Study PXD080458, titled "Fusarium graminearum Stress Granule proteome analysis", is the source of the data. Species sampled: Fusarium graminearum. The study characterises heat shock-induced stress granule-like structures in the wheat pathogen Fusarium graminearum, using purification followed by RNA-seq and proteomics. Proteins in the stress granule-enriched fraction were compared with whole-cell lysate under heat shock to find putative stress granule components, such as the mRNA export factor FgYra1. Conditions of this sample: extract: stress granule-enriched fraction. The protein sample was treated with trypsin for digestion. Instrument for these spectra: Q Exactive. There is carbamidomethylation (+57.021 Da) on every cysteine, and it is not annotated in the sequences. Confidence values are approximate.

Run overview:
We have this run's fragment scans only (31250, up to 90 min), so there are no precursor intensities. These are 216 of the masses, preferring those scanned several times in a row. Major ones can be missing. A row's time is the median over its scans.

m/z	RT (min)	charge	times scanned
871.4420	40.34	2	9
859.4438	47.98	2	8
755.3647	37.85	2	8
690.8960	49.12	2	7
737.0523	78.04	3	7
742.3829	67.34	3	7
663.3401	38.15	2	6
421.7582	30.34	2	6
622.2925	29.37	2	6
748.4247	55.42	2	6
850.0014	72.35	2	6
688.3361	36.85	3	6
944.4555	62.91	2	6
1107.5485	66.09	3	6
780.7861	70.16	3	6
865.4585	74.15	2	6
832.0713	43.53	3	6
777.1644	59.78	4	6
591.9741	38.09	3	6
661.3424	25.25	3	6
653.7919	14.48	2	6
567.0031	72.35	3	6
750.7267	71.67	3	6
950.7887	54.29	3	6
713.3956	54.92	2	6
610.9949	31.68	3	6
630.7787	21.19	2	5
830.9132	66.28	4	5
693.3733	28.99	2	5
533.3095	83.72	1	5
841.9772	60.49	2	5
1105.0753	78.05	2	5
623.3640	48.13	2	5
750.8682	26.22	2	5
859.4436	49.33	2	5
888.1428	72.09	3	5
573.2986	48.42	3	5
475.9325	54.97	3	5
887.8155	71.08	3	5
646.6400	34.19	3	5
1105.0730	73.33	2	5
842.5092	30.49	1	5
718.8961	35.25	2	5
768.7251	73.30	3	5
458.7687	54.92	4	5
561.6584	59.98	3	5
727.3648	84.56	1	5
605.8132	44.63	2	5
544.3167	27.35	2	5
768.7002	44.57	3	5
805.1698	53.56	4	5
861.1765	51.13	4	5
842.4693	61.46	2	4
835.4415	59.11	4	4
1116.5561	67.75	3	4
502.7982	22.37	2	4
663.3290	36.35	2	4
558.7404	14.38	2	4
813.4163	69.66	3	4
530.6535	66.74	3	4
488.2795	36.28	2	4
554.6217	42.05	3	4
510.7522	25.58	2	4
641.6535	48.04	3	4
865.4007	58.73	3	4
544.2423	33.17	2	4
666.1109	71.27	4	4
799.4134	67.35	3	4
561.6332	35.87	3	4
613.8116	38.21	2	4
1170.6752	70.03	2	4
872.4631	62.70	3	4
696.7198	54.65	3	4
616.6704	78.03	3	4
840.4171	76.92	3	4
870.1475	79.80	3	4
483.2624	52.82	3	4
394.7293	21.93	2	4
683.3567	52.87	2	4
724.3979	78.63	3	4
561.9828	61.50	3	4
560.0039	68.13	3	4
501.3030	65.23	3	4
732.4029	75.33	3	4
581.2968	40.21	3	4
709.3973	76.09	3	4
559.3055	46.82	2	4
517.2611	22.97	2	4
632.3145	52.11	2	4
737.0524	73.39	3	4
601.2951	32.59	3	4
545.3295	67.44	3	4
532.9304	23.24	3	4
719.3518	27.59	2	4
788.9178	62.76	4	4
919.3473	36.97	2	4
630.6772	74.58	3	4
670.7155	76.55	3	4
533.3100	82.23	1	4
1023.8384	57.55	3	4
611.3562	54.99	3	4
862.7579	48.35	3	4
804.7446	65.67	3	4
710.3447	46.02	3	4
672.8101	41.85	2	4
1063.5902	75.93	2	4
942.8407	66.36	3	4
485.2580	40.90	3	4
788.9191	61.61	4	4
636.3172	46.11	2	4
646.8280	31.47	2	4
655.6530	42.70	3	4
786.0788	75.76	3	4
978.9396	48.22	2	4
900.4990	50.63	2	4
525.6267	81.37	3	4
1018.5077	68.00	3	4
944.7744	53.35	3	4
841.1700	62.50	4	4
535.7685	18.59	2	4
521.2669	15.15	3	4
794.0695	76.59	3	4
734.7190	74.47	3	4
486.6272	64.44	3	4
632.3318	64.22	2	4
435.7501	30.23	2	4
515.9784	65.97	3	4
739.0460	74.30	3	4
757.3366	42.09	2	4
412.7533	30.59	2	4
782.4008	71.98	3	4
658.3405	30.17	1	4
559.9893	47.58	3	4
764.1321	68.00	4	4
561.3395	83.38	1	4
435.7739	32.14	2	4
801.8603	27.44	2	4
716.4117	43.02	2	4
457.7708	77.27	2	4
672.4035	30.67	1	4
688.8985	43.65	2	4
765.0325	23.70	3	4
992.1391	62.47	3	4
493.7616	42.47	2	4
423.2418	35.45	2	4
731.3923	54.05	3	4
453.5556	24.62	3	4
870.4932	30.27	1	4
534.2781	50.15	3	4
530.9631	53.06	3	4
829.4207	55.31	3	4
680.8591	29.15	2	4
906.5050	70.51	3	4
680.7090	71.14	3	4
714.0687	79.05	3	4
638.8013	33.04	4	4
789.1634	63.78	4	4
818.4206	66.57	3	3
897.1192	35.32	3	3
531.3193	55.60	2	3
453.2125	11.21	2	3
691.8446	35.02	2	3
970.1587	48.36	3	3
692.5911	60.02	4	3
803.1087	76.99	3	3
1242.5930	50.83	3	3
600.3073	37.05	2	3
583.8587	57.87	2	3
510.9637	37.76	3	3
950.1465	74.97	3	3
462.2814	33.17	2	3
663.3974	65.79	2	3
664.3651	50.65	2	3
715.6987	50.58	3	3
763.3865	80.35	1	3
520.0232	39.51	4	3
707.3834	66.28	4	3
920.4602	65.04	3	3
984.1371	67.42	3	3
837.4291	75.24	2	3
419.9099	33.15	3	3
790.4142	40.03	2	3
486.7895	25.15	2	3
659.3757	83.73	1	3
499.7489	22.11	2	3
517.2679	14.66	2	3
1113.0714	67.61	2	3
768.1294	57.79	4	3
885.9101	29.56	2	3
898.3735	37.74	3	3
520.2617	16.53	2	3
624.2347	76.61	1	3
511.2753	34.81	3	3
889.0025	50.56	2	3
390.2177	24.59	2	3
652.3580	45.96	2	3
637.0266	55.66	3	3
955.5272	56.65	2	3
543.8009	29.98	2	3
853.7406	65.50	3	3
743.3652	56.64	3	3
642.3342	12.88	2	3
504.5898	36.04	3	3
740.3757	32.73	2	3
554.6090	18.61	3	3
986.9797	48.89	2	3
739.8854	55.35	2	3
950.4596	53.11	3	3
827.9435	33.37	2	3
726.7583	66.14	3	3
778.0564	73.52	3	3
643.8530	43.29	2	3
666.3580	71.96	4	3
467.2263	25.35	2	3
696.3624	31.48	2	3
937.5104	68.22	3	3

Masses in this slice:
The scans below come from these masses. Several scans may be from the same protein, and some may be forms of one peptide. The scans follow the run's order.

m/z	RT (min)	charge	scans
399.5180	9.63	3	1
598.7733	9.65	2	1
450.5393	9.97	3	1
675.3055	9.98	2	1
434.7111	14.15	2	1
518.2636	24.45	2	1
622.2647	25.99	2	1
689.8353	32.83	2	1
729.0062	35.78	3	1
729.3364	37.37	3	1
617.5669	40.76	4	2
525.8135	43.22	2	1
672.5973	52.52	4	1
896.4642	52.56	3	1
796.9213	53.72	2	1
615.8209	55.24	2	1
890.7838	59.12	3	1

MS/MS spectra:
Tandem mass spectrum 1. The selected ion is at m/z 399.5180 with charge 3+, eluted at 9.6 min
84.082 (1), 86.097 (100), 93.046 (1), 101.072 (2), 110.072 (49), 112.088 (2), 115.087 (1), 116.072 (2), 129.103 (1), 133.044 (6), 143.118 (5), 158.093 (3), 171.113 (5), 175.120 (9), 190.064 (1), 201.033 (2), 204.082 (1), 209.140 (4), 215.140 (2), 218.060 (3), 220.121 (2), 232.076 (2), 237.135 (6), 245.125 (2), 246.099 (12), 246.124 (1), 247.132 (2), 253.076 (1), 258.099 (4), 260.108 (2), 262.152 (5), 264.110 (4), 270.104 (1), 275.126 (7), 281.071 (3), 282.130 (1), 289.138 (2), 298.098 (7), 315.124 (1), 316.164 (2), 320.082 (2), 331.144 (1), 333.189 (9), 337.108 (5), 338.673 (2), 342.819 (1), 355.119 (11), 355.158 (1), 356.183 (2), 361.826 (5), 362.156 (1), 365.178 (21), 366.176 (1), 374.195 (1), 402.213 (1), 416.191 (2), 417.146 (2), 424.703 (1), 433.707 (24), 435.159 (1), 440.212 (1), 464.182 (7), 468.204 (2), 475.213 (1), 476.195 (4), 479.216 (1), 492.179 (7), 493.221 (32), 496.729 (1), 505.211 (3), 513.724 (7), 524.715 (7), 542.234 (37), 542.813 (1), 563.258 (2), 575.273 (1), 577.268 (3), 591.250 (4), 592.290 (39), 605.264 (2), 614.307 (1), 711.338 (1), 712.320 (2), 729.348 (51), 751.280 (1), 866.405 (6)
Marked peaks: y1 +R (175.120); y2 +S (262.152); y3 +A (333.189); y4 +C (493.221); y5 +V (592.290); y6 +H (729.348); y6++ (365.178); y7 +H (866.405); y7++ (433.707); y8++ +C (513.724); y8+++ (342.819); y9++ +G (542.234); y9+++ (361.826); b2 +LG (171.113); b3 +C (331.144); b4 +H (468.204); b5 +H (605.264); y1-NH3 (158.093); y2-NH3 (245.125); y3-NH3 (316.164); y4-H2O (475.213); y4-NH3 (476.195); y6-H2O (711.338); y6-NH3 (712.320); y7-H2O++ (424.703); y8-NH3++ (505.211); a2 (143.118); a4 (440.212); a5 (577.268); int(GC-CO) (190.064); int(CA-CO) (204.082); int(HV-CO) (209.140); int(GC) (218.060); int(CA) (232.076); int(HV) (237.135); int(HH-CO) (247.132); int(VC) (260.108); int(CH-CO) (270.104); int(HH) (275.126); int(CH) (298.098); int(GCH) (355.119); int(HHV) (374.195); int(CHH) (435.159); int(GCHH) (492.179); Imm-L/I (86.097); Imm-H (110.072); Imm-R-NH3 (112.088); Imm-C(cam) (133.044)
Peptide: LGCHHVCASR (99%)

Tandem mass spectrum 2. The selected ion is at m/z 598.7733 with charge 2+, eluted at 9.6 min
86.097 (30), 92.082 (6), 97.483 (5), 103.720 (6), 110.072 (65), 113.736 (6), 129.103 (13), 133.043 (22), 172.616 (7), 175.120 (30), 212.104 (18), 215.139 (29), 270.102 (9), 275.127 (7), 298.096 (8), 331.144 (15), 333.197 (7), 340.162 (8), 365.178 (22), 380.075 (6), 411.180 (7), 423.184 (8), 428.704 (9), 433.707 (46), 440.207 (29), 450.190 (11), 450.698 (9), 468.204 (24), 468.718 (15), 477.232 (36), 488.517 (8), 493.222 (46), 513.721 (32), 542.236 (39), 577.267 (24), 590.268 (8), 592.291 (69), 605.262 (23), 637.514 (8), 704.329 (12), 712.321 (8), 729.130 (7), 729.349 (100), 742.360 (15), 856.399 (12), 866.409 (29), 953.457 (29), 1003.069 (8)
The same neutral mass as scan 1, in a different charge state and at about the same time. Shared peaks include scan 1's y4, y5, y6, y6++, y7, y7++, y8++ and y9++.
Marked peaks: y1 +R (175.120); y4 +CAS (493.222); y5 +V (592.291); y6 +H (729.349); y6++ (365.178); y7 +H (866.409); y7++ (433.707); y8++ +C (513.721); y9++ +G (542.236); b3 +LGC (331.144); b4 +H (468.204); b5 +H (605.262); b6 +V (704.329); y6-NH3 (712.321); b4-H2O (450.190); a4 (440.207); a5 (577.267); prec-NH3++ (590.268); int(CH-CO) (270.102); int(HH) (275.127); int(CH) (298.096); Imm-L/I (86.097); Imm-H (110.072); Imm-C(cam) (133.043)
Peptide: LGCHHVCASR (99%)

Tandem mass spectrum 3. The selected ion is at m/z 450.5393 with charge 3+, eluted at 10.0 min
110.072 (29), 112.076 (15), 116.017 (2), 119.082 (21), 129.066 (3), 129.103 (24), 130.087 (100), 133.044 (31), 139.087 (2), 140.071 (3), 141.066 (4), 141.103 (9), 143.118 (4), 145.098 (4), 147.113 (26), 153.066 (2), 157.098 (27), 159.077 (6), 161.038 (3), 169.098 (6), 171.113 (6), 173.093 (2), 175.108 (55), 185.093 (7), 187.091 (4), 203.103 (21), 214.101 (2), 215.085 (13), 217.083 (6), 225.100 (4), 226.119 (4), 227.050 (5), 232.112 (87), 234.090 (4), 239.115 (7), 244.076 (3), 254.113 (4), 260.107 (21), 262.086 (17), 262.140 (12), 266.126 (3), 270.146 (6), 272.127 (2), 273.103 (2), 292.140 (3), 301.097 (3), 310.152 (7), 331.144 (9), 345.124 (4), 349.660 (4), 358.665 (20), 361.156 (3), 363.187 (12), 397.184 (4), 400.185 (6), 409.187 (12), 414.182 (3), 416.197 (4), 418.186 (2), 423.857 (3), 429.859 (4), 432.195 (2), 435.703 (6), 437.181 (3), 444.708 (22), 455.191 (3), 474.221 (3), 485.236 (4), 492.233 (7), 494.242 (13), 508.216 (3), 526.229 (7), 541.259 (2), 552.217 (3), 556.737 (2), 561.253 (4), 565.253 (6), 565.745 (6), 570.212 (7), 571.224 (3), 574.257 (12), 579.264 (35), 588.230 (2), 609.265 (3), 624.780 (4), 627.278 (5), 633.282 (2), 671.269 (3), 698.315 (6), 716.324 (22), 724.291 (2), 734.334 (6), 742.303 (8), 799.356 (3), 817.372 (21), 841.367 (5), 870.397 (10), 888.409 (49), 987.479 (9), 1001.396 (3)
Marked peaks: y1 +K (147.113); y2 +D (262.140); y3 +T (363.187); y4 +E (492.233); y5 +S (579.264); y6 +H (716.324); y6++ (358.665); y7 +T (817.372); y7++ (409.187); y8 +A (888.409); y8++ (444.708); y9 +V (987.479); y9++ (494.242); y10++ +C (574.257); y11++ +T (624.780); b2 +TT (203.103); y1-H2O (129.103); y1-NH3 (130.087); y3-H2O++ (173.093); y4-H2O (474.221); y5-H2O (561.253); y6-H2O (698.315); y6-H2O++ (349.660); y7-H2O (799.356); y7-H2O++ (400.185); y8-H2O (870.397); y8-H2O++ (435.703); y9-H2O++ (485.236); y10-H2O++ (565.253); y10-NH3++ (565.745); b2-H2O (185.093); b3-H2O (345.124); a2 (175.108); int(VA-CO) (143.118); int(VA) (171.113); int(SE) (217.083); int(HS) (225.100); int(CV-CO) (232.112); int(TC-CO) (234.090); int(TH) (239.115); int(TC-H2O) (244.076); int(CV) (260.107); int(TC) (262.086); int(ATH-H2O) (292.140); int(ATH) (310.152); int(CVA) (331.144); int(TCV) (361.156); int(ATHS) (397.184); int(TCVA) (432.195); int(THSE) (455.191); Imm-H (110.072); Imm-C(cam) (133.044)
Peptide: TTCVATHSETDK (99%)

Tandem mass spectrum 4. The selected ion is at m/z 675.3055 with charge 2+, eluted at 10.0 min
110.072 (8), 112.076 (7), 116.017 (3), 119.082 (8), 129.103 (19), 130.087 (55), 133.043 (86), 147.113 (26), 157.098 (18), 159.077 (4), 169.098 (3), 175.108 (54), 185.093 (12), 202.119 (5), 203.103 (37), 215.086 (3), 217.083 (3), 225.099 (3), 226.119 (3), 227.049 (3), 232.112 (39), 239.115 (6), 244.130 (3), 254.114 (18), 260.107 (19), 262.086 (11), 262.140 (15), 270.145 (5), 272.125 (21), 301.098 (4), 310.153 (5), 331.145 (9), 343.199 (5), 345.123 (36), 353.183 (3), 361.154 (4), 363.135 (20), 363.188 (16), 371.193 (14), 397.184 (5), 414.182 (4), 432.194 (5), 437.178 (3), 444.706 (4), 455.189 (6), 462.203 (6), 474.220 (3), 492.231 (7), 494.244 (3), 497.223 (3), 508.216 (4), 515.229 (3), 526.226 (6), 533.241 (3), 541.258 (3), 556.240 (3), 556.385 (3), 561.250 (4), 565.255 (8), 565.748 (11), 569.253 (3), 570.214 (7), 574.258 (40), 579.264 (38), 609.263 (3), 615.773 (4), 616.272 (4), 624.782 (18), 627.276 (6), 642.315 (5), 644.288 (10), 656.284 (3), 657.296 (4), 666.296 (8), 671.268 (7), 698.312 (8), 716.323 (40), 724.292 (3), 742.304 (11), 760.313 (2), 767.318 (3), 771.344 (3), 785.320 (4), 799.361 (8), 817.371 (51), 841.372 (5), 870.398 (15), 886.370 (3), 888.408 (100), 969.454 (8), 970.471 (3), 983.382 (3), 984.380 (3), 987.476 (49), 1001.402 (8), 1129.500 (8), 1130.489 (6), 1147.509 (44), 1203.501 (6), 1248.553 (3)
Same neutral mass as scan 3, in a different charge state and at about the same time. The peaks in common include that scan's y6, y7, y8, y8++, y9, y9++, y10++ and y11++.
Marked peaks: y1 +K (147.113); y2 +D (262.140); y3 +T (363.188); y4 +E (492.231); y5 +S (579.264); y6 +H (716.323); y7 +T (817.371); y8 +A (888.408); y8++ (444.706); y9 +V (987.476); y9++ (494.244); y10 +C (1147.509); y10++ (574.258); y11 +T (1248.553); y11++ (624.782); b2 +TT (203.103); b3 +C (363.135); b4 +V (462.203); b5 +A (533.241); b7 +TH (771.344); b11 (1203.501); y1-H2O (129.103); y1-NH3 (130.087); y2-H2O (244.130); y4-H2O (474.220); y5-H2O (561.250); y6-H2O (698.312); y7-H2O (799.361); y8-H2O (870.398); y10-H2O (1129.500); y10-NH3 (1130.489); y10-H2O++ (565.255); y10-NH3++ (565.748); y11-H2O++ (615.773); b2-H2O (185.093); b3-H2O (345.123); b5-H2O (515.229); b6-H2O (616.272); a2 (175.108); prec-H2O++ (666.296); int(SE) (217.083); int(HS) (225.099); int(CV-CO) (232.112); int(TH) (239.115); int(CV) (260.107); int(TC) (262.086); int(ATH) (310.153); int(CVA) (331.145); int(TCV) (361.154); int(ATHS) (397.184); int(TCVA) (432.194); int(THSE) (455.189); Imm-H (110.072); Imm-C(cam) (133.043)
Peptide: TTCVATHSETDK (99%)

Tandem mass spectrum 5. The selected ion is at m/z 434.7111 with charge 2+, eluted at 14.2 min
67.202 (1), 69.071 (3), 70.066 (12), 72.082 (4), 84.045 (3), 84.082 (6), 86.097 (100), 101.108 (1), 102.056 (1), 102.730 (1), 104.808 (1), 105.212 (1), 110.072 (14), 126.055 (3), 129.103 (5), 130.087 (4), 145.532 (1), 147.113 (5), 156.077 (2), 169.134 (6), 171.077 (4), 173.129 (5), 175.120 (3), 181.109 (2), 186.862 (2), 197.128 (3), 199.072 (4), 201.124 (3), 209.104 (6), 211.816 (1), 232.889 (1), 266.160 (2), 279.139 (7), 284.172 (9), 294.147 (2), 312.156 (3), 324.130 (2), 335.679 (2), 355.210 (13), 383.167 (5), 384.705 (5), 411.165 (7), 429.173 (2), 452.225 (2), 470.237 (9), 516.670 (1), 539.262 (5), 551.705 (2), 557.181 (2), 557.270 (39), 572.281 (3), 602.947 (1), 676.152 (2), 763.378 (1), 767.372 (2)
Marked peaks: y1 +K (147.113); y2 +H (284.172); y3 +A (355.210); y4 +D (470.237); y5 +S (557.270); y5++ (279.139); y6++ +I (335.679); b2 +[-17.0265]-QS (199.072); b3 +I (312.156); y1-H2O (129.103); y1-NH3 (130.087); y2-H2O (266.160); y4-H2O (452.225); y5-H2O (539.262); b3-H2O (294.147); a1 (84.045); a2 (171.077); int(SI-CO) (173.129); int(AH-CO) (181.109); int(SI) (201.124); int(AH) (209.104); int(DAH) (324.130); int(SDAH) (411.165); Imm-K-NH3 (84.082); Imm-L/I (86.097); Imm-K (101.108); Imm-H (110.072)
Peptide: [-17.0265]-QSISDAHK (99%)

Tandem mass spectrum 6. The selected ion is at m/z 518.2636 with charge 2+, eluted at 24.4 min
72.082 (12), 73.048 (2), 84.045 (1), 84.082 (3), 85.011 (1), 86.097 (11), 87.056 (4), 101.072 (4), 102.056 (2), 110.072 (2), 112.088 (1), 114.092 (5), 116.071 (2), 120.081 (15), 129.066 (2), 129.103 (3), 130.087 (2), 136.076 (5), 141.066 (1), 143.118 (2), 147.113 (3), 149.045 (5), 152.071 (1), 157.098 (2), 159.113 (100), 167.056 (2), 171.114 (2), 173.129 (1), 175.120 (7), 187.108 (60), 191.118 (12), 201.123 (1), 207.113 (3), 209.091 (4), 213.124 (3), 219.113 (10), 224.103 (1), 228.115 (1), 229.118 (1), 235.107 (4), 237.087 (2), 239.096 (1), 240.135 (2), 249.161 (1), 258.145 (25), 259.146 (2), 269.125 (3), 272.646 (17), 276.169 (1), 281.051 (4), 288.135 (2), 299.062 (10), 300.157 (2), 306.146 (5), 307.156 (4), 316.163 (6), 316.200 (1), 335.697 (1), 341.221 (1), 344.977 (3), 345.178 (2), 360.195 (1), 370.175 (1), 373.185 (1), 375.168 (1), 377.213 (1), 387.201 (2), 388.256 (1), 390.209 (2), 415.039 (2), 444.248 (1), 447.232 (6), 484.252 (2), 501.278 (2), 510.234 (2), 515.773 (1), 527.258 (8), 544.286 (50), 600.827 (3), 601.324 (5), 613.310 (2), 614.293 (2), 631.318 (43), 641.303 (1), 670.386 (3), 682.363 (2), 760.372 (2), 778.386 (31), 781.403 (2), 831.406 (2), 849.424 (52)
Marked peaks: y1 +R (175.120); y2 +T (276.169); y3 +N (390.209); y4 +G (447.232); y5 +P (544.286); y5++ (272.646); y6 +S (631.318); y6++ (316.163); y7 +F (778.386); y8 +A (849.424); b2 +SV (187.108); b3 +A (258.145); b8 (760.372); y3-NH3 (373.185); y5-NH3 (527.258); y6-H2O (613.310); y6-NH3 (614.293); y6-H2O++ (307.156); y8-H2O (831.406); b3-H2O (240.135); b4-H2O (387.201); a2 (159.113); int(VA-CO) (143.118); int(VA) (171.114); int(AF-CO) (191.118); int(FS-CO) (207.113); int(AF) (219.113); int(FS) (235.107); int(PGN) (269.125); int(AFS-H2O) (288.135); int(AFS) (306.146); int(PGNT) (370.175); Imm-V (72.082); Imm-N (87.056); Imm-R-NH3 (112.088); Imm-F (120.081)
Peptide: SVAFSPGNTR (99%)

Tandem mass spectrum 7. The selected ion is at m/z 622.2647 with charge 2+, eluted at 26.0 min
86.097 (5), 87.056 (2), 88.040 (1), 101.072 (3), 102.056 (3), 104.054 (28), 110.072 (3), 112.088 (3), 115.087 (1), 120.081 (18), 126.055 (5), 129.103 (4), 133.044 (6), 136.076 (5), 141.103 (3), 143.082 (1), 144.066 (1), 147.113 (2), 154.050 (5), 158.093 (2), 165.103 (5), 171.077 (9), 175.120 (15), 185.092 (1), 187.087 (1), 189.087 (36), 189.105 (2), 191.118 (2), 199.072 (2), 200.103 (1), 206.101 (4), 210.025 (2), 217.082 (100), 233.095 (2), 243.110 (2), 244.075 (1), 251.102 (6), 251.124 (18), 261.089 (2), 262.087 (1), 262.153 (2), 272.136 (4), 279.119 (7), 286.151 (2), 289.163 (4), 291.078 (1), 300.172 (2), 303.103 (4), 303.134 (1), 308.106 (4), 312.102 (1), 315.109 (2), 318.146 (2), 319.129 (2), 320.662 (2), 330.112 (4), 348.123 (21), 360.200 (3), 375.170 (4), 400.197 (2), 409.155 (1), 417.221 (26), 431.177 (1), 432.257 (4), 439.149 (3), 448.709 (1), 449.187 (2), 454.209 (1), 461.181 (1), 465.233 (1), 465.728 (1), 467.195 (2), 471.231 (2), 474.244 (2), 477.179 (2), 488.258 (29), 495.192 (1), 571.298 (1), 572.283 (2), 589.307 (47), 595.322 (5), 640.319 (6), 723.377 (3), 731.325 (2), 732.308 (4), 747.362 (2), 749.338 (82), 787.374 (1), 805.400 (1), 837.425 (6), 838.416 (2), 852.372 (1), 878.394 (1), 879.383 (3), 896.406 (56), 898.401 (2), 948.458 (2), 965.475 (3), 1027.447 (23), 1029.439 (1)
Marked peaks: y1 +R (175.120); y2 +N (289.163); y3 +A (360.200); y4 +G (417.221); y5 +A (488.258); y6 +T (589.307); y7 +C (749.338); y7++ (375.170); y8 +F (896.406); y8++ (448.709); y9 +M (1027.447); b2 +SE (217.082); b3 +M (348.123); b4 +F (495.192); y1-NH3 (158.093); y2-NH3 (272.136); y4-NH3 (400.197); y5-NH3 (471.231); y6-H2O (571.298); y6-NH3 (572.283); y6-H2O++ (286.151); y7-H2O (731.325); y7-NH3 (732.308); y8-H2O (878.394); y8-NH3 (879.383); b2-H2O (199.072); b3-H2O (330.112); b4-H2O (477.179); a2 (189.087); a4 (467.195); int(AGA) (200.103); int(EM-CO) (233.095); int(GAN) (243.110); int(CT-H2O) (244.075); int(MF-CO) (251.124); int(EM) (261.089); int(CT) (262.087); int(MF) (279.119); int(FC) (308.106); int(FCT) (409.155); int(MFC) (439.149); Imm-N (87.056); Imm-E (102.056); Imm-M (104.054); Imm-R-NH3 (112.088); Imm-F (120.081); Imm-C(cam) (133.044)
Peptide: SEMFCTAGANR (99%)

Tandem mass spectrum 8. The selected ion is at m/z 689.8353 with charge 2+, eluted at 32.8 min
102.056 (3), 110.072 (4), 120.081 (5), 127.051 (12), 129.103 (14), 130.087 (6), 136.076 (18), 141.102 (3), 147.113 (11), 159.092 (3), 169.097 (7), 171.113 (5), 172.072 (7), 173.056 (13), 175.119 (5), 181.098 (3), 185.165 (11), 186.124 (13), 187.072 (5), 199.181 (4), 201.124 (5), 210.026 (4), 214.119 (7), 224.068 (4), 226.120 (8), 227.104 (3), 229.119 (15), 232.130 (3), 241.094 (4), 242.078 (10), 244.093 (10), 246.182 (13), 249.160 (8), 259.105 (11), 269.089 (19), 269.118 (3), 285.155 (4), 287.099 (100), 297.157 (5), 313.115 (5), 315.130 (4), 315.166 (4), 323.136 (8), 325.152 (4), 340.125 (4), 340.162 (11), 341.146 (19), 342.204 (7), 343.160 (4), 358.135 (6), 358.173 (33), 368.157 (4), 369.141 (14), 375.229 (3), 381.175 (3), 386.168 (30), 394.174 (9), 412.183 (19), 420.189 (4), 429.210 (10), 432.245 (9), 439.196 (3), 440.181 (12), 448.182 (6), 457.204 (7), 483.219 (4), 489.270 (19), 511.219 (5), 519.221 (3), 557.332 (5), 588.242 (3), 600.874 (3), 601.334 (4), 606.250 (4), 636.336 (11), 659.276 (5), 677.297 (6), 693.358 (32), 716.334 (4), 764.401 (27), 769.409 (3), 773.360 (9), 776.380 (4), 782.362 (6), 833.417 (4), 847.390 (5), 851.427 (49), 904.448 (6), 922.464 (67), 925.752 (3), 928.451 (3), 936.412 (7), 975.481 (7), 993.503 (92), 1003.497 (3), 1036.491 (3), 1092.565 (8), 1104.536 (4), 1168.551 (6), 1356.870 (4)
Marked peaks: y1 +K (147.113); y2 +V (246.182); y3 +E (375.229); y4 +G (432.245); y5 +G (489.270); y6 +F (636.336); y7 +G (693.358); y8 +A (764.401); y9 +S (851.427); y10 +A (922.464); y11 +A (993.503); y12 +V (1092.565); b2 +N[+0.9840]G (173.056); b3 +N (287.099); b4 +V (386.168); b5 +A (457.204); y1-H2O (129.103); y1-NH3 (130.087); y9-H2O (833.417); y10-H2O (904.448); b3-H2O (269.089); b4-H2O (368.157); b4-NH3 (369.141); b5-H2O (439.196); b5-NH3 (440.181); b6-NH3 (511.219); a3 (259.105); a4 (358.173); a5 (429.210); int(VA) (171.113); int(GN) (172.072); int(NV-CO) (186.124); int(GE) (187.072); int(EV-CO) (201.124); int(NV) (214.119); int(EV) (229.119); int(GGE) (244.093); int(NVA) (285.155); int(GGEV) (343.160); Imm-E (102.056); Imm-F (120.081)
Peptide: N[+0.9840]GNVAASAGFGGEVK (80%); NGN[+0.9840]VAASAGFGGEVK (20%)
Positional isomers that this scan does not fully resolve.

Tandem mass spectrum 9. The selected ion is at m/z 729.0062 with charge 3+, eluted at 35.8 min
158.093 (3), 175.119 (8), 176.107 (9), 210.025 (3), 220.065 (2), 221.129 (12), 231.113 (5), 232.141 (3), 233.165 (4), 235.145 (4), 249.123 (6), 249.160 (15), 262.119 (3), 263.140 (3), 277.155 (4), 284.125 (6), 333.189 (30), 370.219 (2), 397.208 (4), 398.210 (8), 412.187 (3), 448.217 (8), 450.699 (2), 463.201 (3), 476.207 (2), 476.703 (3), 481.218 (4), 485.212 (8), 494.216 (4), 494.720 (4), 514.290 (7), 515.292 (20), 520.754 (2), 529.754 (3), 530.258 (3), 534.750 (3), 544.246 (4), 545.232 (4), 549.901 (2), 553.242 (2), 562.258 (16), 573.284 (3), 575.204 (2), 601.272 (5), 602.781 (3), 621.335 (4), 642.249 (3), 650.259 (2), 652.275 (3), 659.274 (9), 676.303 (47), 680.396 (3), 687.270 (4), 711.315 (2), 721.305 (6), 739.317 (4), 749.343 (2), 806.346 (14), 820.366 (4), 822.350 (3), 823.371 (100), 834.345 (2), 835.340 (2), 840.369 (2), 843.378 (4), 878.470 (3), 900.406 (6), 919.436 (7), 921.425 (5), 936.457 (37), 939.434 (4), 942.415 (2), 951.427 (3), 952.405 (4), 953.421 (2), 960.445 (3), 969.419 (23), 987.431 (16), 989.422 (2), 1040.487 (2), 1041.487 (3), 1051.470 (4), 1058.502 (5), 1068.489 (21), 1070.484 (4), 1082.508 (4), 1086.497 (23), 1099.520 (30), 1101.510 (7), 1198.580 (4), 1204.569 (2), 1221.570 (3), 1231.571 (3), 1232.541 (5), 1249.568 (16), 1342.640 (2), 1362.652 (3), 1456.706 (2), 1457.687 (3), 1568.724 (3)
Marked peaks: y1 +R (175.119); y2 +G (232.141); y3 +T (333.189); y4 +D (448.217); y5 +N (562.258); y6 +N (676.303); y7 +F (823.371); y7++ (412.187); y8 +I (936.457); y9 +Y (1099.520); y10 +V (1198.580); y12 +GS (1342.640); b2 +FT (249.123); b6 (601.272); b8 +QN (843.378); b9 +G (900.406); b9++ (450.699); b10 +S (987.431); b10++ (494.216); b11 +V (1086.497); b12 +Y (1249.568); b13 +I (1362.652); y1-NH3 (158.093); y5-H2O (544.246); y5-NH3 (545.232); y6-NH3 (659.274); y7-NH3 (806.346); y8-NH3 (919.436); y18-NH3++ (960.445); b2-H2O (231.113); b7-H2O (711.315); b10-H2O (969.419); b10-H2O++ (485.212); b11-H2O (1068.489); b11-H2O++ (534.750); b12-NH3 (1232.541); a2 (221.129); a11 (1058.502); a12 (1221.570); int(VY-CO) (235.145); int(YI-CO) (249.160); int(FN) (262.119); int(VY) (263.140); int(YI) (277.155); b10++ iso1 (494.720)
Peptide: FTASGHQNGSVYIFNNDTGR (99%)

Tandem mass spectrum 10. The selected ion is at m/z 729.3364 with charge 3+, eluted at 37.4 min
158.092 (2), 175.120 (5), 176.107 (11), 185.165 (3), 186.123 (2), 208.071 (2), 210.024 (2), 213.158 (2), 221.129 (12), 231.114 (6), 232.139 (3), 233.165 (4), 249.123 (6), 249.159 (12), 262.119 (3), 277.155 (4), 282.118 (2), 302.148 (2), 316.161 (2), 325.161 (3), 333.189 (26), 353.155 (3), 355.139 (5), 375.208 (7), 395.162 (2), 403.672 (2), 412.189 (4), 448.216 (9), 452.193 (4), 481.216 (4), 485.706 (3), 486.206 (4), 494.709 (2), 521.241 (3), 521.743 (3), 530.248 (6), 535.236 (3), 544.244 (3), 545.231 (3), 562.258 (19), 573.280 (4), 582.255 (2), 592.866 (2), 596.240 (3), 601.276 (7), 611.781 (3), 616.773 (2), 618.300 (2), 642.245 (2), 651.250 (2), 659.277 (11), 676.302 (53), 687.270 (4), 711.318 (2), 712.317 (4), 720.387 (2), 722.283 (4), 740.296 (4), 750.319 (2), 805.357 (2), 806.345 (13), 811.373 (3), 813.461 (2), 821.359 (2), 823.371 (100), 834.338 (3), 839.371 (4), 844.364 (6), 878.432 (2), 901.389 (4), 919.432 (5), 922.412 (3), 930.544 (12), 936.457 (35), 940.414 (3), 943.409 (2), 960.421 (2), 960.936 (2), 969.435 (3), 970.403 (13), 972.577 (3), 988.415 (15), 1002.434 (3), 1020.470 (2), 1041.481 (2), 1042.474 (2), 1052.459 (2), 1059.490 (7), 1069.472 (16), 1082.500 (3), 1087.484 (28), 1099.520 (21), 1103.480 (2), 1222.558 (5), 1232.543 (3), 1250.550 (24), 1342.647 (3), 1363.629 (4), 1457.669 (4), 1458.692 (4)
Against scan 9, the neutral mass is about 0.99 Da heavier. Recurring here: scan 9's y4, y5, y6, y7, y7++, y8, y9 and y12. Shifted by that mass, divided by the ion's charge: scan 9's b8 to 844.364, b9 to 901.389, b10 to 988.415, b10++ to 494.709, b11 to 1087.484.
Marked peaks: y1 +R (175.120); y2 +G (232.139); y3 +T (333.189); y4 +D (448.216); y5 +N (562.258); y6 +N (676.302); y7 +F (823.371); y7++ (412.189); y8 +I (936.457); y9 +Y (1099.520); y12 +GSV (1342.647); y13 +N[+0.9840] (1457.669); y18++ (969.435); b2 +FT (249.123); b6 (601.276); b8 +QN[+0.9840] (844.364); b9 +G (901.389); b10 +S (988.415); b10++ (494.709); b11 +V (1087.484); b11++ (544.244); b12 +Y (1250.550); b13 +I (1363.629); y1-NH3 (158.092); y3-NH3 (316.161); y5-NH3 (545.231); y6-NH3 (659.277); y7-H2O (805.357); y7-NH3 (806.345); y7-NH3++ (403.672); y8-NH3 (919.432); y9-NH3 (1082.500); y18-NH3++ (960.936); b2-H2O (231.114); b3-H2O (302.148); b7-H2O (711.318); b10-H2O (970.403); b10-H2O++ (485.706); b11-H2O (1069.472); b11-H2O++ (535.236); b12-H2O (1232.543); b12-H2O++ (616.773); a2 (221.129); a6 (573.280); a10 (960.421); a11 (1059.490); a12 (1222.558); int(YI-CO) (249.159); int(FN) (262.119); int(YI) (277.155); int(SGH) (282.118); int(ASGH) (353.155); b10-H2O++ iso1 (486.206)
Peptide: FTASGHQN[+0.9840]GSVYIFNNDTGR (99%)

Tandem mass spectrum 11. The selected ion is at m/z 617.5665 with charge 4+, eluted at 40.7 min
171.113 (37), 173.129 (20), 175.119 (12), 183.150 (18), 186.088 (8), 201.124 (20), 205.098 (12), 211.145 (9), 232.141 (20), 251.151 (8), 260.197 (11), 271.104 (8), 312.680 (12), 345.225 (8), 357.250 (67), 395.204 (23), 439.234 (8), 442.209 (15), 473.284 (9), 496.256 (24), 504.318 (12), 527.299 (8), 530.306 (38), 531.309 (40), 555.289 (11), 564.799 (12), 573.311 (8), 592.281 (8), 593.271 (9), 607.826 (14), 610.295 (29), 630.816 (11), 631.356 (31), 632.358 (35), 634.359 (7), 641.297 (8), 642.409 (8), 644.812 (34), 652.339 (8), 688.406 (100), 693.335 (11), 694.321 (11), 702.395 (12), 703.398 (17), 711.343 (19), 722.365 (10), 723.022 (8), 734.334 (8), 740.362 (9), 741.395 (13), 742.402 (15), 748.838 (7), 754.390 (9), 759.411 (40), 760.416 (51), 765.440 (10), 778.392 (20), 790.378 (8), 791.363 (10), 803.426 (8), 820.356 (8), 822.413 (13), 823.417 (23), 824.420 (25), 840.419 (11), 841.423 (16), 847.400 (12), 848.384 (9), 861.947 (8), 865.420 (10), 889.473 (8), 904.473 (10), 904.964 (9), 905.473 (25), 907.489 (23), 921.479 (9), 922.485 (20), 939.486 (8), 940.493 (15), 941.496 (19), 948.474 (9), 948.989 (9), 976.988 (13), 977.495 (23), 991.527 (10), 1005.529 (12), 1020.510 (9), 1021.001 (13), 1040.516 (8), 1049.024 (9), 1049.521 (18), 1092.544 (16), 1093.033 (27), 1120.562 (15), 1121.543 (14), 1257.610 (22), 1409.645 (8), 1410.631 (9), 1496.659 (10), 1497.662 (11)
Marked peaks: y2 +LK (260.197); y3 +P (357.250); y4 +F (504.318); y6 +PS (688.406); y7 +D (803.426); y8 +T (904.473); y9 +T (1005.529); y10 +D (1120.562); y11 +H (1257.610); y13++ +HI (754.390); y16++ +STL (904.964); y17++ +S (948.474); y18++ +G (976.988); y19++ +S (1020.510); y20++ +G (1049.024); y21++ +S (1092.544); b2 +AV (171.113); y17-H2O++ (939.486); y20-NH3++ (1040.516); int(STLH) (439.234); y18++ iso1 (977.495); y20++ iso1 (1049.521)
Peptide: AVISGSGSSTLHIHDTTDPSFPLK (99%)

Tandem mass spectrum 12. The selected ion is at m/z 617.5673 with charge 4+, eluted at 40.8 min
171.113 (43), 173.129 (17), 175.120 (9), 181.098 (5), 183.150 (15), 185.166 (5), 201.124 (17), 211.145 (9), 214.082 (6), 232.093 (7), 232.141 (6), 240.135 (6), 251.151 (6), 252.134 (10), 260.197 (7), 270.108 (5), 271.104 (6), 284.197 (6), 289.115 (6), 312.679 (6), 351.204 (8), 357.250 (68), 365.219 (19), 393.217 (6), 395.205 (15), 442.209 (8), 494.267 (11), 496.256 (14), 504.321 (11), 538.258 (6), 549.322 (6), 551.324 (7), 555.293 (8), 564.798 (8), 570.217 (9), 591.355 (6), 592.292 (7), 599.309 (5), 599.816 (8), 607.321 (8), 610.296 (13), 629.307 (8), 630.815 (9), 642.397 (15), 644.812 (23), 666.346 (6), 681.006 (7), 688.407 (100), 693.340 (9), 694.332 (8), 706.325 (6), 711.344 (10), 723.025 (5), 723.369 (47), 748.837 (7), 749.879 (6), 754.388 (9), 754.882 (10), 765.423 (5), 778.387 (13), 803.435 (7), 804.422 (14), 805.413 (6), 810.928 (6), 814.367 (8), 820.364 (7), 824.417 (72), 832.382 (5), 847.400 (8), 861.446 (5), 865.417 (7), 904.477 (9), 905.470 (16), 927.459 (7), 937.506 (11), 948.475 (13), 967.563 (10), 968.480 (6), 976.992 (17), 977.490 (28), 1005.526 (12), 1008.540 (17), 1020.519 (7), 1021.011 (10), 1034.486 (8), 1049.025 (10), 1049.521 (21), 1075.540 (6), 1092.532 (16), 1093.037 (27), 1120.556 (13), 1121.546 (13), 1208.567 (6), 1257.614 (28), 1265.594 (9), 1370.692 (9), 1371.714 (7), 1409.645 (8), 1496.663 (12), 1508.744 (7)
Same precursor as scan 11 and at about the same time. Shared peaks include that scan's y10, y11, y13++, y17++, y18++, y19++, y20++ and y21++.
Marked peaks: y2 +LK (260.197); y3 +P (357.250); y4 +F (504.321); y5 +S (591.355); y6 +P (688.407); y7 +D (803.435); y8 +T (904.477); y9 +T (1005.526); y10 +D (1120.556); y11 +H (1257.614); y11++ (629.307); y12 +I (1370.692); y13++ +H (754.388); y14++ +L (810.928); y15++ +T (861.446); y17++ +SS (948.475); y18++ +G (976.992); y19++ +S (1020.519); y20++ +G (1049.025); y21++ +S (1092.532); b2 +AV (171.113); b3 +I (284.197); b10 (847.400); y7-H2O++ (393.217); y9-H2O++ (494.267); y18-NH3++ (968.480); int(SGS-H2O) (214.082); int(SGS) (232.093); int(SGSG) (289.115); y18++ iso1 (977.490); y20++ iso1 (1049.521); y21++ iso1 (1093.037)
Peptide: AVISGSGSSTLHIHDTTDPSFPLK (99%)

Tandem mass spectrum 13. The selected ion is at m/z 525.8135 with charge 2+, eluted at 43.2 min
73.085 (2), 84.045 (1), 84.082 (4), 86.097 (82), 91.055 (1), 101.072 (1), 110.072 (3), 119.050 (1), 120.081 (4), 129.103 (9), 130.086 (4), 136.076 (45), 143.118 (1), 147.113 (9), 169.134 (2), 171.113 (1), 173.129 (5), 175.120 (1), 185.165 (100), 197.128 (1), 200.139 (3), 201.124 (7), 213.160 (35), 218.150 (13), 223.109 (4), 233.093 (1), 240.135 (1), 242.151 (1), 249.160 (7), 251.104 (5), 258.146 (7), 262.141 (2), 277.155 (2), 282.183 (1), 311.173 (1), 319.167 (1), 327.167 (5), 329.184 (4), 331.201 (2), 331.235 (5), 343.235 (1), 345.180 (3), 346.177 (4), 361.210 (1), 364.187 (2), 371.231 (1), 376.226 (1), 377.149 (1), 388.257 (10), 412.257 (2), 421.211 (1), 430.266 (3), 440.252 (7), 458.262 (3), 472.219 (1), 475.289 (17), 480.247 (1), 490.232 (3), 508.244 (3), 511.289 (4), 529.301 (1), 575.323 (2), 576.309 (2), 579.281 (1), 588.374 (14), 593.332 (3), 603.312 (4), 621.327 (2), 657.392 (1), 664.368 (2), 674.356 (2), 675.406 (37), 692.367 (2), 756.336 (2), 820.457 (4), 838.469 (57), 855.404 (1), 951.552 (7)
Marked peaks: y1 +K (147.113); y2 +A (218.150); y3 +L (331.235); y4 +G (388.257); y5 +S (475.289); y6 +L (588.374); y7 +S (675.406); y8 +Y (838.469); y9 +L (951.552); b2 +VL (213.160); b3 +Y (376.226); y1-H2O (129.103); y1-NH3 (130.086); y2-H2O (200.139); y2-NH3 (201.124); y4-NH3 (371.231); y5-NH3 (458.262); y7-H2O (657.392); y8-H2O (820.457); a2 (185.165); int(GL-CO) (143.118); int(GL) (171.113); int(YS-CO) (223.109); int(YS-H2O) (233.093); int(LSG-H2O) (240.135); int(GLA) (242.151); int(LY-CO) (249.160); int(YS) (251.104); int(LSG) (258.146); int(LY) (277.155); int(SGLA) (329.184); int(SLSG) (345.180); int(LYS-H2O) (346.177); int(LYS) (364.187); Imm-K-NH3 (84.082); Imm-L/I (86.097); Imm-Y (136.076)
Peptide: VLYSLSGLAK (99%)

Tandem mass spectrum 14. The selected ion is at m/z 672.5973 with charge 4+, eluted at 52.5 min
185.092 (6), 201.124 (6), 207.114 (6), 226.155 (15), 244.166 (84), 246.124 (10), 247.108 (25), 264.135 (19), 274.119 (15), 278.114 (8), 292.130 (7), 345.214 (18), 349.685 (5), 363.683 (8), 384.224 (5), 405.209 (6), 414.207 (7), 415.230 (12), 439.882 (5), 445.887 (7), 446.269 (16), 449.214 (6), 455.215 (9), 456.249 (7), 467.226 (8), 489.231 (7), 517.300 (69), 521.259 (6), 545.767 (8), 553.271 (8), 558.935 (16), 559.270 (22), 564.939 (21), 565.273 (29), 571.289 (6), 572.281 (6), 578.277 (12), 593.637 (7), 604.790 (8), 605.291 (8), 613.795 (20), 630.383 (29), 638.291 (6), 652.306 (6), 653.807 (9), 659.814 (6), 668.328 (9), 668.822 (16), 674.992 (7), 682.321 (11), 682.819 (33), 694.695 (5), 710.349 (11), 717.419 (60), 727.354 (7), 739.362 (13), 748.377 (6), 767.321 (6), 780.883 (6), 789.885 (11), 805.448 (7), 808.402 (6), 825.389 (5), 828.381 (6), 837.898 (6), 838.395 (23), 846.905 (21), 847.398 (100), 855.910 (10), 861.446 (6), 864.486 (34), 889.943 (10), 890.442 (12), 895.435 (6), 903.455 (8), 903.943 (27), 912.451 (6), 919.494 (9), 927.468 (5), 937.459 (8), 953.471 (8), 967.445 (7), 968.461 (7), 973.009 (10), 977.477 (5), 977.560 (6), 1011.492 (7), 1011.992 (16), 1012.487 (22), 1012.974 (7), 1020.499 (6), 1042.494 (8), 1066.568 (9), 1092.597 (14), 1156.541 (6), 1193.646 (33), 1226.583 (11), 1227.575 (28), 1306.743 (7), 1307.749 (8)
Marked peaks: y2 +PK (244.166); y3 +T (345.214); y5 +AT (517.300); y6 +I (630.383); y7 +S (717.419); y8 +F (864.486); y10 +DI (1092.597); y11 +T (1193.646); b2 +QY (292.130); b15++ (855.910); b16++ +I (912.451); y2-H2O (226.155); b2-H2O (274.119); b4-NH3 (489.231); b6-H2O++ (363.683); b7-H2O++ (414.207); b8-NH3 (927.468); b9-NH3 (1042.494); b9-H2O++ (521.259); b10-NH3 (1156.541); b10-H2O++ (578.277); b11-H2O (1226.583); b11-NH3 (1227.575); b11-H2O++ (613.795); b12-H2O++ (682.321); b12-NH3++ (682.819); b13-NH3++ (739.362); b14-NH3++ (789.885); b15-H2O++ (846.905); b15-NH3++ (847.398); b16-H2O++ (903.455); b16-NH3++ (903.943); b17-NH3++ (977.477); b18-H2O++ (1020.499); a2 (264.135); int(TV) (201.124); int(HITD) (467.226)
Peptide: QYLTTHTVDNAHITDIFSIATTPK (99%)

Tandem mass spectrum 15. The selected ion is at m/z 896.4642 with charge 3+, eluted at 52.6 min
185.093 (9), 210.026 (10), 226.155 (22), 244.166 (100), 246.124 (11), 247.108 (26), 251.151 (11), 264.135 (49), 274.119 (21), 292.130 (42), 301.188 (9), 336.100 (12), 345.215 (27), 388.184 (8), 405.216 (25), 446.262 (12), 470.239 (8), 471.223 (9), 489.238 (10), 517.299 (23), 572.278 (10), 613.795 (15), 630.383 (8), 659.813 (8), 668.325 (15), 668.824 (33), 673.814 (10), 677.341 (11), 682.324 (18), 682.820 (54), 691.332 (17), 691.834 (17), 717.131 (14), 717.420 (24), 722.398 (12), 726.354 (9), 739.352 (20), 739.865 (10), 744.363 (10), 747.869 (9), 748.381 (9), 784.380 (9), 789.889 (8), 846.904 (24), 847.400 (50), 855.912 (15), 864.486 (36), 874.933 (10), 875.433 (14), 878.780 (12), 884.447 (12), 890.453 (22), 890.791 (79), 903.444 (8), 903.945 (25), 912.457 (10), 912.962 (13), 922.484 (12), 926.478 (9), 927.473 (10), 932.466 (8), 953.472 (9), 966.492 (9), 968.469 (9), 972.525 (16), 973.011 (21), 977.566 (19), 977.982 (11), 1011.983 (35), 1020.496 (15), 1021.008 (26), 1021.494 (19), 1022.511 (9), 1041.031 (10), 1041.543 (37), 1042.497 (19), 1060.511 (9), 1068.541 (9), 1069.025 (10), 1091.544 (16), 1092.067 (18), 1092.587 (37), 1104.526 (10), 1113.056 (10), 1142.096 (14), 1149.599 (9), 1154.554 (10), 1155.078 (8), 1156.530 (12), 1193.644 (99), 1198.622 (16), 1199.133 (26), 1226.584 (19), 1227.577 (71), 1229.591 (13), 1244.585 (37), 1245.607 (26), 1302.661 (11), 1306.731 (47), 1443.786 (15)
Same neutral mass as scan 14, at another charge and at about the same time. Shared peaks include that scan's y2, y3, y5, y6, y7, y8, y10 and y11.
Marked peaks: y2 +PK (244.166); y3 +T (345.215); y4 +T (446.262); y5 +A (517.299); y6 +I (630.383); y7 +S (717.420); y8 +F (864.486); y9 +I (977.566); y10 +D (1092.587); y11 +T (1193.644); y12 +I (1306.731); y13 +H (1443.786); y13++ (722.398); y18++ (972.525); y19++ +H (1041.031); y20++ +T (1091.544); y21++ +T (1142.096); y22++ +L (1198.622); b2 +QY (292.130); b3 +L (405.216); b6 +TTH (744.363); b11 (1244.585); b12++ +H (691.332); b13++ +I (747.869); b15++ +TD (855.912); b16++ +I (912.457); y2-H2O (226.155); y17-H2O++ (912.962); b2-H2O (274.119); b3-NH3 (388.184); b4-NH3 (489.238); b6-H2O (726.354); b8-H2O (926.478); b8-NH3 (927.473); b9-NH3 (1042.497); b10-NH3 (1156.530); b11-H2O (1226.584); b11-NH3 (1227.577); b11-H2O++ (613.795); b12-H2O++ (682.324); b12-NH3++ (682.820); b13-NH3++ (739.352); b14-NH3++ (789.889); b15-H2O++ (846.904); b15-NH3++ (847.400); b16-H2O++ (903.444); b16-NH3++ (903.945); b18-H2O++ (1020.496); b20-NH3++ (1113.056); a2 (264.135); prec-H2O+++ (890.453); prec-NH3+++ (890.791); int(HI) (251.151); b12++ iso1 (691.834); y22++ iso1 (1199.133)
Peptide: QYLTTHTVDNAHITDIFSIATTPK (99%)

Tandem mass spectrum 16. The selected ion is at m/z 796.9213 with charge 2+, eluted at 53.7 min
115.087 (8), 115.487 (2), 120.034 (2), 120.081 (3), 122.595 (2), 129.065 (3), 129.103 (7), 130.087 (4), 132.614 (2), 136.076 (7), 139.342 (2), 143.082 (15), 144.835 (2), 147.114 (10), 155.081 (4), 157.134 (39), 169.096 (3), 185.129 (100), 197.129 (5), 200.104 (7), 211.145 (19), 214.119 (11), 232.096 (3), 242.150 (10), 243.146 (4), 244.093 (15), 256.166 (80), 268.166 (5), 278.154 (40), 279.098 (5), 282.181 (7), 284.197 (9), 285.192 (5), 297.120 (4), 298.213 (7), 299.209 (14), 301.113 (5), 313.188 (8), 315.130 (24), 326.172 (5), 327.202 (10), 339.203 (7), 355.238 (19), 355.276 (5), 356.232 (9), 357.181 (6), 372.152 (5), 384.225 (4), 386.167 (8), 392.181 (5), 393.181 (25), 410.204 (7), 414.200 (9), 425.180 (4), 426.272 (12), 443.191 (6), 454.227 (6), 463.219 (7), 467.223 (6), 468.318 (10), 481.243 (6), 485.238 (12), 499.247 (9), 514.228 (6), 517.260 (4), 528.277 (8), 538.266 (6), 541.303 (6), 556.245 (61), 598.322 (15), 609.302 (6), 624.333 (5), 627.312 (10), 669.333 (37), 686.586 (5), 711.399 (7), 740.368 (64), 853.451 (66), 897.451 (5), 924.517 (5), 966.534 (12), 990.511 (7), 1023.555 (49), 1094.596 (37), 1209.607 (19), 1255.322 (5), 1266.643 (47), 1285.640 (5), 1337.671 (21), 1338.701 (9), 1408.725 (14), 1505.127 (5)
Marked peaks: y1 +K (147.114); y2 +M (278.154); y3 +D (393.181); y4 +Y (556.245); y5 +I (669.333); y6 +A (740.368); y7 +I (853.451); y8 +I (966.534); y9 +G (1023.555); y10 +A (1094.596); y12 +GD (1266.643); y13 +A (1337.671); y14 +A (1408.725); b2 +LA (185.129); b3 +A (256.166); b4 +A (327.202); b5 +G (384.225); b6 +D (499.247); b8 +AG (627.312); b11 +IIA (924.517); y1-H2O (129.103); y1-NH3 (130.087); b6-H2O (481.243); b8-H2O (609.302); a2 (157.134); a4 (299.209); a5 (356.232); int(AA-CO) (115.087); int(AG) (129.065); int(AA) (143.082); int(AAG) (200.104); int(AAA) (214.119); int(AGI) (242.150); int(AGD) (244.093); int(YD) (279.098); int(GII) (284.197); int(IIA) (298.213); int(GDAG) (301.113); int(AAGD) (315.130); int(IYD) (392.181); int(AIYD) (463.219); Imm-Y (136.076)
Peptide: LAAAGDAGIIAIYDMK (99%)

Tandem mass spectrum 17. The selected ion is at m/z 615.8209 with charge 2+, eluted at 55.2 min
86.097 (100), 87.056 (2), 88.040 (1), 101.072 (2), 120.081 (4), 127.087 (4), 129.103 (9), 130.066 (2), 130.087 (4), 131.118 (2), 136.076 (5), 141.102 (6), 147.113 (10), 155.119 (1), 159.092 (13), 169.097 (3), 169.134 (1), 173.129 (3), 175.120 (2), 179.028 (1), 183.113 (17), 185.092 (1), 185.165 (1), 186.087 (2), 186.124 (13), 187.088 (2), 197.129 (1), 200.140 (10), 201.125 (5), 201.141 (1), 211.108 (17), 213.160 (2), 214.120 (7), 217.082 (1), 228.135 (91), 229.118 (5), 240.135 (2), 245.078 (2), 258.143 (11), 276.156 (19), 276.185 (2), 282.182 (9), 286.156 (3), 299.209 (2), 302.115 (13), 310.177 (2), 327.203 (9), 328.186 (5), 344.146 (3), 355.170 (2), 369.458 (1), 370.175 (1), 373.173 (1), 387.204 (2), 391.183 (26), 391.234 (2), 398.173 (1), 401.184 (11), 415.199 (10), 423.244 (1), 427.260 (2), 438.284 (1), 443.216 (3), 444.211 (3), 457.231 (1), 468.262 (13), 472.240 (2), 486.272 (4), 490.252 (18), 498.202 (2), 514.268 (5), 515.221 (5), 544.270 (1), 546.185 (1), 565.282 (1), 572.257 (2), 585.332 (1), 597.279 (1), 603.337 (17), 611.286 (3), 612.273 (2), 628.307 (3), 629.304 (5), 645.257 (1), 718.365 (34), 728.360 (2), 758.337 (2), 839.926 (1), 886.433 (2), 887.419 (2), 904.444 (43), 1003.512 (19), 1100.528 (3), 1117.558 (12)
Marked peaks: y1 +K (147.113); y2 +E (276.156); y3 +D (391.183); y4 +V (490.252); y5 +I (603.337); y6 +D (718.365); y7 +W (904.444); y8 +V (1003.512); y9 +N (1117.558); b2 +IN (228.135); b3 +V (327.203); b5 +WD (628.307); y1-H2O (129.103); y1-NH3 (130.087); y2-H2O (258.143); y3-H2O (373.173); y4-H2O (472.240); y7-H2O (886.433); y7-NH3 (887.419); y7-NH3++ (444.211); y9-NH3 (1100.528); b2-NH3 (211.108); b3-NH3 (310.177); b5-NH3 (611.286); a2 (200.140); a3 (299.209); int(IV-CO) (185.165); int(NV-CO) (186.124); int(DI-CO) (201.125); int(IV) (213.160); int(NV) (214.120); int(DE-CO) (217.082); int(DI) (229.118); int(DE) (245.078); int(VW) (286.156); int(WD) (302.115); int(DIV) (328.186); int(VDE) (344.146); int(VWD) (401.184); int(WDI) (415.199); int(DIVD) (443.216); int(IVDE) (457.231); int(VWDI) (514.268); Imm-L/I (86.097); Imm-N (87.056); Imm-D (88.040); Imm-W (159.092); a2 iso1 (201.141)
Peptide: INVWDIVDEK (99%)

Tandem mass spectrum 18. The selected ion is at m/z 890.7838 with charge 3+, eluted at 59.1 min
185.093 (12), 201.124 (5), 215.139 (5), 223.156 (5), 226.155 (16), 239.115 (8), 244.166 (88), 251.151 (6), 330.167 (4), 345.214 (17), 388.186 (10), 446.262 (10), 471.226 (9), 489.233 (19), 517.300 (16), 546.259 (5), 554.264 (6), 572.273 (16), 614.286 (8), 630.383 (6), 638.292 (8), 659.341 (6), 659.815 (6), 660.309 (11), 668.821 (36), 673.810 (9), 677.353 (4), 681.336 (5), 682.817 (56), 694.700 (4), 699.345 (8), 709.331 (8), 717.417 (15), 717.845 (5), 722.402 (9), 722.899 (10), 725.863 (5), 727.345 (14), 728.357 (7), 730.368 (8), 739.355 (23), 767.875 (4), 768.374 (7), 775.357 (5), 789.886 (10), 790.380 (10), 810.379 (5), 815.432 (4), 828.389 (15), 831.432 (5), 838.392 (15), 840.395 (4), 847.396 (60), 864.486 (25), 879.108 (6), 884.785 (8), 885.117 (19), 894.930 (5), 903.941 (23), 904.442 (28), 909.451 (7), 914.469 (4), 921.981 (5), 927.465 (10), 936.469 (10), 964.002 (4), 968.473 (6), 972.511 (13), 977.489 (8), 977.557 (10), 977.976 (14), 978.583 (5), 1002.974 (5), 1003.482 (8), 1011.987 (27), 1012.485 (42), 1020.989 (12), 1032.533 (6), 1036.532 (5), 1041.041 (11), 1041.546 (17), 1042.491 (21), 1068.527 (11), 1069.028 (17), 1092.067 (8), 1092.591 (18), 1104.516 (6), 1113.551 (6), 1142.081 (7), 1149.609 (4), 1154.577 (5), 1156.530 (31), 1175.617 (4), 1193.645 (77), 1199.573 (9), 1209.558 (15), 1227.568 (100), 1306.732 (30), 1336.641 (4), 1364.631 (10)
Compared with scan 14, this peptide measures about 17.03 Da lighter. Recurring here: that scan's y2, y3, y5, y6, y7, y8, y10 and y11. Shifted by that mass, divided by the ion's charge: scan 14's b15++ to 847.396, b16++ to 903.941.
Marked peaks: y2 +PK (244.166); y3 +T (345.214); y4 +T (446.262); y5 +A (517.300); y6 +I (630.383); y7 +S (717.417); y8 +F (864.486); y9 +I (977.557); y10 +D (1092.591); y11 +T (1193.645); y12 +I (1306.732); y13++ +H (722.402); y17++ (921.981); y18++ +T (972.511); y19++ +H (1041.041); y21++ +TT (1142.081); b3 +[-17.0265]-QYL (388.186); b4 +T (489.233); b6 +TH (727.345); b7 +T (828.389); b8 +V (927.465); b9 +D (1042.491); b10 +N (1156.530); b11 +A (1227.568); b11++ (614.286); b12 +H (1364.631); b12++ (682.817); b13++ +I (739.355); b14++ +T (789.886); b15++ +D (847.396); b16++ +I (903.941); b18++ +FS (1020.989); y2-H2O (226.155); y11-H2O (1175.617); y18-NH3++ (964.002); y19-NH3++ (1032.533); b4-H2O (471.226); b5-H2O (572.273); b6-H2O (709.331); b7-H2O (810.379); b8-H2O (909.451); b11-H2O (1209.558); b12-H2O++ (673.810); b15-H2O++ (838.392); b16-H2O++ (894.930); b17-H2O++ (968.473); b18-H2O++ (1011.987); b18-NH3++ (1012.485); b19-H2O++ (1068.527); b19-NH3++ (1069.028); b21-H2O++ (1154.577); a6 (699.345); a11 (1199.573); a12 (1336.641); prec-H2O+++ (884.785); prec-NH3+++ (885.117); int(TV) (201.124); int(LT) (215.139); int(HI-CO) (223.156); int(TH) (239.115); int(HI) (251.151); int(ITD) (330.167); y13++ iso1 (722.899); b16++ iso1 (904.442); y19++ iso1 (1041.546)
Peptide: [-17.0265]-QYLTTHTVDNAHITDIFSIATTPK (99%)

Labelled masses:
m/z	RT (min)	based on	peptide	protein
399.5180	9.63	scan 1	LGCHHVCASR	EML-like second beta-propeller domain-containing protein (A0A4U9FHQ4)
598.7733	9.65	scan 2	LGCHHVCASR	EML-like second beta-propeller domain-containing protein (A0A4U9FHQ4)
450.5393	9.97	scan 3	TTCVATHSETDK	EML-like second beta-propeller domain-containing protein (A0A4U9FHQ4)
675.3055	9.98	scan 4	TTCVATHSETDK	EML-like second beta-propeller domain-containing protein (A0A4U9FHQ4)
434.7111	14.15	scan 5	[-17.0265]-QSISDAHK	EML-like second beta-propeller domain-containing protein (A0A4U9FHQ4)
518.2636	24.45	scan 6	SVAFSPGNTR	EML-like second beta-propeller domain-containing protein (A0A4U9FHQ4)
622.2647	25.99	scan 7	SEMFCTAGANR	EML-like second beta-propeller domain-containing protein (A0A4U9FHQ4)
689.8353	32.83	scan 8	N[+0.9840]GNVAASAGFGGEVK (site uncertain)	EML-like second beta-propeller domain-containing protein (A0A4U9FHQ4)
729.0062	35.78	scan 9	FTASGHQNGSVYIFNNDTGR	EML-like second beta-propeller domain-containing protein (A0A4U9FHQ4)
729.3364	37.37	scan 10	FTASGHQN[+0.9840]GSVYIFNNDTGR	EML-like second beta-propeller domain-containing protein (A0A4U9FHQ4)
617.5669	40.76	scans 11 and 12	AVISGSGSSTLHIHDTTDPSFPLK	EML-like second beta-propeller domain-containing protein (A0A4U9FHQ4)
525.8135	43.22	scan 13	VLYSLSGLAK	EML-like second beta-propeller domain-containing protein (A0A4U9FHQ4)
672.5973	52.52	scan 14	QYLTTHTVDNAHITDIFSIATTPK	EML-like second beta-propeller domain-containing protein (A0A4U9FHQ4)
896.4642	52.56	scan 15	QYLTTHTVDNAHITDIFSIATTPK	EML-like second beta-propeller domain-containing protein (A0A4U9FHQ4)
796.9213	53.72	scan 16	LAAAGDAGIIAIYDMK	EML-like second beta-propeller domain-containing protein (A0A4U9FHQ4)
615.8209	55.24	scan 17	INVWDIVDEK	EML-like second beta-propeller domain-containing protein (A0A4U9FHQ4)
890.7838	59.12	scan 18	[-17.0265]-QYLTTHTVDNAHITDIFSIATTPK	EML-like second beta-propeller domain-containing protein (A0A4U9FHQ4)

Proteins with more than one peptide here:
- Scans 1, 2, 3, 4, 5, 6, 7, 8, 9, 10, 11, 12, 13, 14, 15, 16, 17 and 18: 12 peptides of EML-like second beta-propeller domain-containing protein (FUG_LOCUS355995, A0A4U9FHQ4, Gibberella zeae). These scans cover residues 4-84, 132-141, 170-199, 203-228, 272-283 and 297-307 of its 318 residues.